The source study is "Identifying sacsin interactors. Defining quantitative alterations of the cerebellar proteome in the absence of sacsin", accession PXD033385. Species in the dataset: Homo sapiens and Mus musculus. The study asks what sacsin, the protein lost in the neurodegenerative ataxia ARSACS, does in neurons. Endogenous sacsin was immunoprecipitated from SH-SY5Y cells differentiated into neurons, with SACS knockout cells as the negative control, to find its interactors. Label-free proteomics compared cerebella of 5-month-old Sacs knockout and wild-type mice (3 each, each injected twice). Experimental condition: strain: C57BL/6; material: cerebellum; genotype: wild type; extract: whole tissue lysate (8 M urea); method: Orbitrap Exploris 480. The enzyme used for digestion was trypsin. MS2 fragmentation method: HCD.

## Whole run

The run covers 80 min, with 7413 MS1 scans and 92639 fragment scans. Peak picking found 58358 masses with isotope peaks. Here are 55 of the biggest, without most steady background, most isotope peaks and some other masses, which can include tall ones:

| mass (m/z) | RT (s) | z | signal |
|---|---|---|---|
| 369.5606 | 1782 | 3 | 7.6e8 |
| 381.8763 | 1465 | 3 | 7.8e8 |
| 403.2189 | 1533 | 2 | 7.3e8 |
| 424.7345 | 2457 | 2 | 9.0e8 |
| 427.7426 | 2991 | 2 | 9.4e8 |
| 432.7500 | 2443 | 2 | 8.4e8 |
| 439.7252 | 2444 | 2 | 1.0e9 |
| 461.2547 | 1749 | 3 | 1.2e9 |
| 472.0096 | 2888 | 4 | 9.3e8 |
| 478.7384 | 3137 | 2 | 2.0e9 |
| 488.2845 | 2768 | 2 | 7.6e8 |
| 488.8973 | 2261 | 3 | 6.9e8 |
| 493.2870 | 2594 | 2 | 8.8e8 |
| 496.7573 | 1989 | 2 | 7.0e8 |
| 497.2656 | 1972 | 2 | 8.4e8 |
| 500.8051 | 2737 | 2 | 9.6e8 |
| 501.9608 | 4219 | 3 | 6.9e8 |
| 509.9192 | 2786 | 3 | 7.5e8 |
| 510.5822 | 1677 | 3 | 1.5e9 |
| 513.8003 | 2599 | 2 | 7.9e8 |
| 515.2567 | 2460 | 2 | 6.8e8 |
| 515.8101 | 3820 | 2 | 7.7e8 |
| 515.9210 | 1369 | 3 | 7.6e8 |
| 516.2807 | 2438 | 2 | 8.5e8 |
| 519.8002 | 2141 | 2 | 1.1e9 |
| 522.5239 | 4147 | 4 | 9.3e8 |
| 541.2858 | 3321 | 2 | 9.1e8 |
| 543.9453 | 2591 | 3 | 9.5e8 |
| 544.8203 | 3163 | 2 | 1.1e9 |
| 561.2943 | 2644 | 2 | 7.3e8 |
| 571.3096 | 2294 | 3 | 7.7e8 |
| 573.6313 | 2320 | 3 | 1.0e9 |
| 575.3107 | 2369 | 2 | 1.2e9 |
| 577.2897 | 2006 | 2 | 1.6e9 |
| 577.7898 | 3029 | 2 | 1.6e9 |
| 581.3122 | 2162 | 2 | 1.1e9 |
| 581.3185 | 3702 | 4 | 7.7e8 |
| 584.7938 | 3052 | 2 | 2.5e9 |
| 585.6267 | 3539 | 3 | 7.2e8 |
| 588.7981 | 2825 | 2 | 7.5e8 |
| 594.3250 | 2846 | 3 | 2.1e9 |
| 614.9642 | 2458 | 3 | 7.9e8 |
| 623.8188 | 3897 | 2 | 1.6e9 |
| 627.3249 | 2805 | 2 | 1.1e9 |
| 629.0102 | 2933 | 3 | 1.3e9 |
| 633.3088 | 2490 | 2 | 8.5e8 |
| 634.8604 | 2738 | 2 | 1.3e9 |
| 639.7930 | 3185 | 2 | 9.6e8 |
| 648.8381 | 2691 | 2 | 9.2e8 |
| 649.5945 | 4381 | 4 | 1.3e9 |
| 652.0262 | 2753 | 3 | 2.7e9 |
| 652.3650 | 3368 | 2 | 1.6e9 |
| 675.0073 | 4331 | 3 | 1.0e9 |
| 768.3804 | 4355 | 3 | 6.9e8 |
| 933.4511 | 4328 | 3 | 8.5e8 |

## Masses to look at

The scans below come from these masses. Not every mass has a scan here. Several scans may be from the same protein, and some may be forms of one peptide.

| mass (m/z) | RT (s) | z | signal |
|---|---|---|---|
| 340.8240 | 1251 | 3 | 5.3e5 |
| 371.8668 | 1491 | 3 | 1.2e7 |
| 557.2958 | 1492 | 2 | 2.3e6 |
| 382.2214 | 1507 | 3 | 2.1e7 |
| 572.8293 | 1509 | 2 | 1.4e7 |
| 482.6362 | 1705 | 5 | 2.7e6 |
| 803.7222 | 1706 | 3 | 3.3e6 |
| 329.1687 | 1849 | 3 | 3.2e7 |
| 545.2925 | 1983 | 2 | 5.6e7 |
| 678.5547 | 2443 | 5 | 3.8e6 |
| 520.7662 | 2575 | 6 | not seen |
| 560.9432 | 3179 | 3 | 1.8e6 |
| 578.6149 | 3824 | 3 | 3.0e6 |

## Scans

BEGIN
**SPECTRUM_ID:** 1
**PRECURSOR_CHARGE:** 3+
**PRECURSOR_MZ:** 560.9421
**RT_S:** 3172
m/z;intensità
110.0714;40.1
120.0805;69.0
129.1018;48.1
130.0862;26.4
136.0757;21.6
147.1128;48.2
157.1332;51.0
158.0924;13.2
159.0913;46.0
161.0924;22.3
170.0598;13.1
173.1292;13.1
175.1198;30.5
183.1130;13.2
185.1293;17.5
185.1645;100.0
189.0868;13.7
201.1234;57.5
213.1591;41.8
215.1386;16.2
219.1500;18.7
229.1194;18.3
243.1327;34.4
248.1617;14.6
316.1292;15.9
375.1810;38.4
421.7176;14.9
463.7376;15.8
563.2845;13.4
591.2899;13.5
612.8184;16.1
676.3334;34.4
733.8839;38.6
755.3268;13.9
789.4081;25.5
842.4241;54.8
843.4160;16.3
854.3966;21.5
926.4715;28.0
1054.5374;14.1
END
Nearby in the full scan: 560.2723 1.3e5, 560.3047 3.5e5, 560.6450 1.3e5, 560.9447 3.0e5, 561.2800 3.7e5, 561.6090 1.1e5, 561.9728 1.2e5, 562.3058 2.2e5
Identified fragments: {"y1": 175.1198, "y3": 375.1810, "y6": 755.3268, "y7": 854.3966, "y10²⁺": 591.2899, "b2": 185.1293, "y1-NH3": 158.0924, "a2": 157.1332, "H immonium": 110.0714, "W immonium": 159.0913}
Top candidate: ALWEVEVVQHDPCR (prob. 99%)

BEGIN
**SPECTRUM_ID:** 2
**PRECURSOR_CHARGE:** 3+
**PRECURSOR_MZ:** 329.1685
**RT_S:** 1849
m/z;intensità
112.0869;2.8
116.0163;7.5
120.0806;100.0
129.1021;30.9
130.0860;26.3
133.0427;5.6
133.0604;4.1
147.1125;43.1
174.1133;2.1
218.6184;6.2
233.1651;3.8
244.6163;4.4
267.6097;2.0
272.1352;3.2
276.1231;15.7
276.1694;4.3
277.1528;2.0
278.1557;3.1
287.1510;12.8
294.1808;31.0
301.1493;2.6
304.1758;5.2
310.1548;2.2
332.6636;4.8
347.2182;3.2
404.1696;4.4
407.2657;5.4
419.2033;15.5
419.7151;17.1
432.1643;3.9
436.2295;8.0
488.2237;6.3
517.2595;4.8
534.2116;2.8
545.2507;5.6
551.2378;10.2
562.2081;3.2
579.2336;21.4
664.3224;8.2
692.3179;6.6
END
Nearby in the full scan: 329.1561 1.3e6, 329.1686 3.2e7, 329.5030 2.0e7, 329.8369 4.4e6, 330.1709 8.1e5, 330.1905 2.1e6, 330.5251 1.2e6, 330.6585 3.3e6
Identified fragments: {"y1": 147.1125, "y2": 294.1808, "y3": 407.2657, "y6²⁺": 419.7151, "b2": 304.1758, "b3": 419.2033, "b4": 579.2336, "b5": 692.3179, "y1-H2O": 129.1021, "y1-NH3": 130.0860, "y2-H2O": 276.1694, "y2-NH3": 277.1528, "b2-NH3": 287.1510, "b4-NH3": 562.2081, "a4": 551.2378, "a5": 664.3224, "internal-RD": 272.1352, "internal-RDC[Carbamidomethyl]": 432.1643, "internal-RDC[Carbamidomethyl]L": 545.2507, "R-NH3 immonium": 112.0869, "F immonium": 120.0806, "C(cam) immonium": 133.0427}
Top candidate: FRDC[Carbamidomethyl]LFK (prob. 99%)

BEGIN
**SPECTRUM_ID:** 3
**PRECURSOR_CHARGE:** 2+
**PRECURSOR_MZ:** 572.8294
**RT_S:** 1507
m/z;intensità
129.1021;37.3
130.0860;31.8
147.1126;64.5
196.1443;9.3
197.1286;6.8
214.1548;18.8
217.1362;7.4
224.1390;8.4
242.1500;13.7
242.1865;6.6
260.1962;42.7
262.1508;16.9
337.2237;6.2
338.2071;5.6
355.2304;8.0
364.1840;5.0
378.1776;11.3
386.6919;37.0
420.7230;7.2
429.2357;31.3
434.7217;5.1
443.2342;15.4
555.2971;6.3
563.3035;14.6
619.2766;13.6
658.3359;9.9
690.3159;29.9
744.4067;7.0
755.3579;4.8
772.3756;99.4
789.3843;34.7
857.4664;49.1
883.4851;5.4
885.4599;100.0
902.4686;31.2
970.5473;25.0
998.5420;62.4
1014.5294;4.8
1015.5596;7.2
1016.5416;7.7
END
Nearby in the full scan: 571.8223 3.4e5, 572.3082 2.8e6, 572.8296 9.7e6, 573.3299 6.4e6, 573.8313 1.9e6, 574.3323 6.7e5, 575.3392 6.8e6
Identified fragments: {"y1": 147.1126, "y2": 260.1962, "b5": 658.3359, "b6": 772.3756, "b6²⁺": 386.6919, "b7": 885.4599, "b7²⁺": 443.2342, "b8": 998.5420, "y1-H2O": 129.1021, "y1-NH3": 130.0860, "y2-H2O": 242.1865, "y8-NH3": 1014.5294, "b6-NH3²⁺": 378.1776, "b7-NH3²⁺": 434.7217, "a2": 217.1362, "a7": 857.4664, "a8": 970.5473}
Top candidate: LMREQNILK (prob. 99%)

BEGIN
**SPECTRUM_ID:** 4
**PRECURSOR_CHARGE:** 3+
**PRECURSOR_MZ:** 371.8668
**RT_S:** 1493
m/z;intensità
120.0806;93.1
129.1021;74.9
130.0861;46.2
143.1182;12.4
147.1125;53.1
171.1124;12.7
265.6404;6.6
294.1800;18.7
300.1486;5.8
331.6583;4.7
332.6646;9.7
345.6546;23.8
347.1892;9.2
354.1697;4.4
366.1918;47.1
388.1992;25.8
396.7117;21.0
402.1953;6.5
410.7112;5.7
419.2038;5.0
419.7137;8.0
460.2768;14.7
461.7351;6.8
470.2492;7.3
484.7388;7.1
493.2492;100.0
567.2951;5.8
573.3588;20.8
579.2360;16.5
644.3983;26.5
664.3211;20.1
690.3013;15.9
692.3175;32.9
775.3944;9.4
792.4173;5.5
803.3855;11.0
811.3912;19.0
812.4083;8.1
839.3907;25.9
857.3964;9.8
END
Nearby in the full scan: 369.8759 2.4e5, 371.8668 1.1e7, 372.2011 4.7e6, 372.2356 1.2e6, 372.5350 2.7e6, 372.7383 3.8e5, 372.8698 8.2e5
Relative to scan 2, this peptide measures about 128.09 Da heavier. The peaks in common include scan 2's y1, y2 and y6²⁺.
Identified fragments: {"y1": 147.1125, "y2": 294.1800, "y4": 567.2951, "y6²⁺": 419.7137, "y7²⁺": 493.2492, "b5²⁺": 354.1697, "b6²⁺": 410.7112, "y1-H2O": 129.1021, "y1-NH3": 130.0861, "y5-H2O": 664.3211, "y5-H2O²⁺": 332.6646, "y7-NH3²⁺": 484.7388, "b4-NH3²⁺": 265.6404, "b5-NH3": 690.3013, "b5-NH3²⁺": 345.6546, "b6-NH3": 803.3855, "b6-NH3²⁺": 402.1953, "parent-NH3³⁺": 366.1918, "internal-FRD": 419.2038, "internal-FRDC[Carbamidomethyl]": 579.2360, "F immonium": 120.0806}
Top candidate: KFRDC[Carbamidomethyl]LFK (prob. 99%)

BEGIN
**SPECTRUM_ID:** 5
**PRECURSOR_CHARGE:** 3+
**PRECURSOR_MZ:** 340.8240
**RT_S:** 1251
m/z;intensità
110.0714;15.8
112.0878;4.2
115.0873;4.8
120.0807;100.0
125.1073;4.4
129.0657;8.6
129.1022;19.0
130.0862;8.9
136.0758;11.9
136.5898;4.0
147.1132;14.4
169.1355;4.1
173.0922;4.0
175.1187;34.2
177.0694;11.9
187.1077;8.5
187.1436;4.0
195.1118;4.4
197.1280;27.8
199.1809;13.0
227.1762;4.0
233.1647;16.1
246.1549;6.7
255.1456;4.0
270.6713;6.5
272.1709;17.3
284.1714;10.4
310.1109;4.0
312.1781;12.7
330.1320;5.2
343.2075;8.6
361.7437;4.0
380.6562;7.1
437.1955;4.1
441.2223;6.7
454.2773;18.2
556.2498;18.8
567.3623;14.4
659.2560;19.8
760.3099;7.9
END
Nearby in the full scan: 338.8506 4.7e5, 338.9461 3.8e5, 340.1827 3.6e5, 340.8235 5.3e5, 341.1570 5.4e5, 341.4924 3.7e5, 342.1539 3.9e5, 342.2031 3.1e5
Identified fragments: {"y1": 175.1187, "y2": 312.1781, "y3": 441.2223, "y4": 556.2498, "y5": 659.2560, "y5²⁺": 330.1320, "y6": 760.3099, "y6²⁺": 380.6562, "y7²⁺": 437.1955, "a2": 233.1647, "H immonium": 110.0714, "R-NH3 immonium": 112.0878, "F immonium": 120.0807}
Top candidate: FLTCDEHR (prob. 99%)

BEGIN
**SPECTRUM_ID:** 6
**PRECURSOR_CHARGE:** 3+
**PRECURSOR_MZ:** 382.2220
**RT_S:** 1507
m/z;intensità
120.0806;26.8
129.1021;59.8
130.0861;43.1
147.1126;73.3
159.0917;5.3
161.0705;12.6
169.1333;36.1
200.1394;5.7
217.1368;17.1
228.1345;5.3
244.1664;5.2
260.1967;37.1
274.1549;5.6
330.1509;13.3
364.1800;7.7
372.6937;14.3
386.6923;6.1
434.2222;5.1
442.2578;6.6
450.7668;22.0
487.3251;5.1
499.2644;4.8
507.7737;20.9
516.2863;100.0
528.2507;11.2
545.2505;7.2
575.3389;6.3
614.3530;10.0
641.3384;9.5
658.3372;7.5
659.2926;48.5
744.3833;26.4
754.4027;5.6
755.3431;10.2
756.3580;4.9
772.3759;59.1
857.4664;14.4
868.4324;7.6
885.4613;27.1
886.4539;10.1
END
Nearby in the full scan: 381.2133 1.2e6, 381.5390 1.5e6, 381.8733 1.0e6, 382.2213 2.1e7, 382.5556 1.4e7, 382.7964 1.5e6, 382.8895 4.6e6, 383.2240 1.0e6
The same neutral mass as scan 3, in a different charge state and at about the same time. Recurring here: that scan's b5, b6, b6²⁺, b7, y1 and y2.
Identified fragments: {"y1": 147.1126, "y2": 260.1967, "y4": 487.3251, "y4²⁺": 244.1664, "y7²⁺": 450.7668, "y8²⁺": 516.2863, "b5": 658.3372, "b6": 772.3759, "b6²⁺": 386.6923, "b7": 885.4613, "y1-H2O": 129.1021, "y1-NH3": 130.0861, "y7-NH3²⁺": 442.2578, "y8-NH3²⁺": 507.7737, "b6-NH3": 755.3431, "b7-NH3": 868.4324, "a2": 217.1368, "a6": 744.3833, "a7": 857.4664, "internal-NI-CO": 200.1394, "internal-NI": 228.1345, "internal-REQN": 528.2507, "internal-MREQ": 545.2505}
Top candidate: LMREQNILK (prob. 99%)

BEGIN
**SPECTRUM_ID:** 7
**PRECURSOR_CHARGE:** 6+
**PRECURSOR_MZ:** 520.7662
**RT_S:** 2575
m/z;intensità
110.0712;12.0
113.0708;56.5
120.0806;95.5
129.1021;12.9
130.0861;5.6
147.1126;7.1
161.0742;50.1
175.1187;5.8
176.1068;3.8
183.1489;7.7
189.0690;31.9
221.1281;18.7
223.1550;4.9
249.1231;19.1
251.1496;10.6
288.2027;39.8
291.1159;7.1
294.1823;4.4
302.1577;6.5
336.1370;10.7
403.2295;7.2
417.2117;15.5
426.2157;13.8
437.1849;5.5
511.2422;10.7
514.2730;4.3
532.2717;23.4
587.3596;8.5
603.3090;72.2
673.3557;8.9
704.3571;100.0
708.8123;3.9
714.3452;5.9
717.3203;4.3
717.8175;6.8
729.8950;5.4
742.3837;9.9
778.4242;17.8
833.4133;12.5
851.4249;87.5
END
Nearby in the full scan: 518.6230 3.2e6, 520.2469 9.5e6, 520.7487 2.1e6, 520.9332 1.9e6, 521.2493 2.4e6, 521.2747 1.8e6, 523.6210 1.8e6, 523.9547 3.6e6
Identified fragments: {"y1": 147.1126, "y5": 587.3596, "y5²⁺": 294.1823, "y11²⁺": 673.3557, "y12²⁺": 729.8950, "y13²⁺": 778.4242, "b2": 251.1496, "y1-H2O": 129.1021, "y1-NH3": 130.0861, "b12-H2O²⁺": 717.3203, "b12-NH3²⁺": 717.8175, "a2": 223.1550, "H immonium": 110.0712}
Top candidate: HLC[Carbamidomethyl]TNTWVHSTNIPIDKEEEKPVMLK (prob. 60%)
Probably co-isolated: GMFTAEDLR, charge 2, m/z 520.25; its peaks: y1 175.1187, b2 189.0690, y2 288.2027, b3 336.1370, y3 403.2295, b4 437.1849, y4 532.2717, y5 603.3090, y6 704.3571, y7 851.4249

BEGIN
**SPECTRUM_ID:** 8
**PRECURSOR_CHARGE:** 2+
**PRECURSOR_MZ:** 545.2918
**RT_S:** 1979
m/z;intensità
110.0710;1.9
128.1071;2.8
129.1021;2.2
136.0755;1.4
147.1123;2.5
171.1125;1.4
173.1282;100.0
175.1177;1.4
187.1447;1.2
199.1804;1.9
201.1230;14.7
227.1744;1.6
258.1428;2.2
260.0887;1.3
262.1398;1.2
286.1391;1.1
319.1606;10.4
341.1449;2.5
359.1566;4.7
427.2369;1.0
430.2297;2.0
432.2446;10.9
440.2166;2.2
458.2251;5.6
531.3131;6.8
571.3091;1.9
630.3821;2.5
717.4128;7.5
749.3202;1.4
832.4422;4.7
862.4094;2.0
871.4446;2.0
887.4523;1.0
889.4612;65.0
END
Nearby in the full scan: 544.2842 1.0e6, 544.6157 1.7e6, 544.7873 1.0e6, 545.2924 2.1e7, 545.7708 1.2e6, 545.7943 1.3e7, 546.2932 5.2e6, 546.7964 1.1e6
Identified fragments: {"y1": 147.1123, "y2": 262.1398, "y3": 319.1606, "y4": 432.2446, "y5": 531.3131, "y6": 630.3821, "y7": 717.4128, "y8": 832.4422, "y9": 889.4612, "b2": 201.1230, "b3": 258.1428, "y1-H2O": 129.1021, "y9-H2O": 871.4446, "a2": 173.1282, "internal-IG": 171.1125, "internal-GDS": 260.0887, "internal-IGD": 286.1391, "internal-GDSV": 359.1566}
Top candidate: SIGDSVVIGDK (prob. 99%)

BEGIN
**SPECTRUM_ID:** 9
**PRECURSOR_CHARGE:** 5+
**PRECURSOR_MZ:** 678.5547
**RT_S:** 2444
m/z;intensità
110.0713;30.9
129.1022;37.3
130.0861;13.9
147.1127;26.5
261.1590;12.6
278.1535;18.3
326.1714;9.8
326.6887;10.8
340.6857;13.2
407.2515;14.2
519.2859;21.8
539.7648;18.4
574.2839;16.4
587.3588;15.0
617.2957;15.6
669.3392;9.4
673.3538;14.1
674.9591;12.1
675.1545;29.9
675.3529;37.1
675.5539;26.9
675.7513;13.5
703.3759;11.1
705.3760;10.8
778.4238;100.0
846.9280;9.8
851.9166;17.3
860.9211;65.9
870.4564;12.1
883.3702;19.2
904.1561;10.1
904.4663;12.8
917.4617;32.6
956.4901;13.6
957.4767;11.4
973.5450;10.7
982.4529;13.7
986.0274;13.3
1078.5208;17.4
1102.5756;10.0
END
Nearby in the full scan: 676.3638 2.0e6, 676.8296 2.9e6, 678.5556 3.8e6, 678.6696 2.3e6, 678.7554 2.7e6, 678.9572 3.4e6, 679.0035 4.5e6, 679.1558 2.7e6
Identified fragments: {"y1": 147.1127, "y5": 587.3588, "y8": 973.5450, "y9": 1102.5756, "y11²⁺": 673.3538, "y13²⁺": 778.4238, "y13³⁺": 519.2859, "y17²⁺": 986.0274, "y18³⁺": 703.3759, "b3": 407.2515, "b5²⁺": 340.6857, "b14²⁺": 860.9211, "b14³⁺": 574.2839, "b15²⁺": 917.4617, "y1-H2O": 129.1022, "y1-NH3": 130.0861, "b14-H2O²⁺": 851.9166, "b16-NH3²⁺": 957.4767, "parent-H2O⁵⁺": 674.9591, "parent-NH3⁵⁺": 675.1545, "internal-PID": 326.1714, "H immonium": 110.0713, "parent-NH3⁵⁺ isotope": 675.3529, "parent-NH3⁵⁺ 2nd isotope": 675.5539, "parent-NH3⁵⁺ 3rd isotope": 675.7513}
Top candidate: LRHLC[Carbamidomethyl]TNTWVHSTNIPIDKEEEKPVMLK (prob. 90%)

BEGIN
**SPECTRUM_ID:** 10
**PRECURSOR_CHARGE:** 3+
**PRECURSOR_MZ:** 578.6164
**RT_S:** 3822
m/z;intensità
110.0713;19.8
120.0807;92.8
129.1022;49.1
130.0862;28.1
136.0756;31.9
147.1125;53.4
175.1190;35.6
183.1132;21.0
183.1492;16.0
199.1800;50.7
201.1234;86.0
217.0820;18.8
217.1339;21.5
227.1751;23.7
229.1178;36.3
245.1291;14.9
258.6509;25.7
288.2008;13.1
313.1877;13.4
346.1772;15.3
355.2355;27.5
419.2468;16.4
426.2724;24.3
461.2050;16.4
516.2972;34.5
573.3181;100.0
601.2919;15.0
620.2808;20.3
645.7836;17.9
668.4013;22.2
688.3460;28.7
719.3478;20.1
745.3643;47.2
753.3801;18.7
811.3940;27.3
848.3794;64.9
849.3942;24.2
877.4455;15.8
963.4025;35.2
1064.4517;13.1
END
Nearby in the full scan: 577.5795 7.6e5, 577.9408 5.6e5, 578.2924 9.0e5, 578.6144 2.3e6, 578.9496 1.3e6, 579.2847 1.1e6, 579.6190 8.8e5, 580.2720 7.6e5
Identified fragments: {"y1": 175.1190, "y2": 288.2008, "y3": 419.2468, "y4": 516.2972, "y4²⁺": 258.6509, "y5": 573.3181, "y6": 688.3460, "y7": 745.3643, "y8": 848.3794, "y9": 963.4025, "y10": 1064.4517, "b2": 227.1751, "b3": 355.2355, "b4": 426.2724, "y12-H2O²⁺": 645.7836, "a2": 199.1800, "internal-TD": 217.0820, "internal-PF-CO": 217.1339, "internal-PF": 245.1291, "internal-LQA": 313.1877, "internal-PFT": 346.1772, "internal-PFTD": 461.2050, "F immonium": 120.0807}
Top candidate: LLQAPFTDCGDGPMLR (prob. 99%)

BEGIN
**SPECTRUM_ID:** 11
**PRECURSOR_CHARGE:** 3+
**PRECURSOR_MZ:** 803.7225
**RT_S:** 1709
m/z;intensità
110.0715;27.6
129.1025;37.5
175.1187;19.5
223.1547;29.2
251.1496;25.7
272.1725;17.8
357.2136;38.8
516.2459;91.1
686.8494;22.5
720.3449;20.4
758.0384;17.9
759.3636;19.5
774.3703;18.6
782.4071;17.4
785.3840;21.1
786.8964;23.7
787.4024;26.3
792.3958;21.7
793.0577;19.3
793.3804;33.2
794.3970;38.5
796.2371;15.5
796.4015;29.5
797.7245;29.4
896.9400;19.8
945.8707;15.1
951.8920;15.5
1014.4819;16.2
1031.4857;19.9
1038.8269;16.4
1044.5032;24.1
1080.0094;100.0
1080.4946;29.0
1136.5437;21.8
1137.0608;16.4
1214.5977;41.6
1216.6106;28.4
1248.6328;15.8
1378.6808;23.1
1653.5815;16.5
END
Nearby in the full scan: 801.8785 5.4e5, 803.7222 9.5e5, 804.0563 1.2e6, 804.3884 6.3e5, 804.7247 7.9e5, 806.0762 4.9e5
Identified fragments: {"y1": 175.1187, "y9": 1031.4857, "y9²⁺": 516.2459, "y20²⁺": 1080.0094, "y20³⁺": 720.3449, "y21²⁺": 1136.5437, "y21³⁺": 758.0384, "b2": 251.1496, "b13": 1378.6808, "a2": 223.1547, "parent-H2O³⁺": 797.7245, "H immonium": 110.0715}
Top candidate: HLATGHYLAAEVDPDQDASRSR (prob. 90%)

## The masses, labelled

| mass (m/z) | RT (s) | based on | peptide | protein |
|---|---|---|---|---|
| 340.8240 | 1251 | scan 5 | FLTCDEHR | Itpr1 |
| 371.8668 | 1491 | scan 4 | KFRDC[Carbamidomethyl]LFK | Itpr1 (or a close relative) |
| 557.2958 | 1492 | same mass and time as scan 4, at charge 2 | KFRDC[Carbamidomethyl]LFK | Itpr1 (or a close relative) |
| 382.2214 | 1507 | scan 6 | LMREQNILK | Itpr1 (or a close relative) |
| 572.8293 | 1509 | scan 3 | LMREQNILK | Itpr1 (or a close relative) |
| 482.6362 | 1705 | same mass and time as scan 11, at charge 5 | HLATGHYLAAEVDPDQDASRSR | a variant or close relative of Itpr1 |
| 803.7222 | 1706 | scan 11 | HLATGHYLAAEVDPDQDASRSR | a variant or close relative of Itpr1 |
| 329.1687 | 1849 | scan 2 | FRDC[Carbamidomethyl]LFK | Itpr1 (or a close relative) |
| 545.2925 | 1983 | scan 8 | SIGDSVVIGDK | Itpr1 |
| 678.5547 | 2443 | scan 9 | LRHLC[Carbamidomethyl]TNTWVHSTNIPIDKEEEKPVMLK | Itpr1 |
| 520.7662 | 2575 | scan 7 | HLC[Carbamidomethyl]TNTWVHSTNIPIDKEEEKPVMLK (uncertain) | Itpr1, if the peptide is right |
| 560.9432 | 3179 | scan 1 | ALWEVEVVQHDPCR | Itpr1 |
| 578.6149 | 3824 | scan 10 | LLQAPFTDCGDGPMLR | Itpr1 |

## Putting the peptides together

- Scans 1, 2, 3, 4, 5, 6, 8, 9, 10 and 11: 9 peptides of Inositol 1,4,5-trisphosphate-gated calcium channel ITPR1 (Itpr1, P11881) or of its close relatives. Scan 7 may belong here too.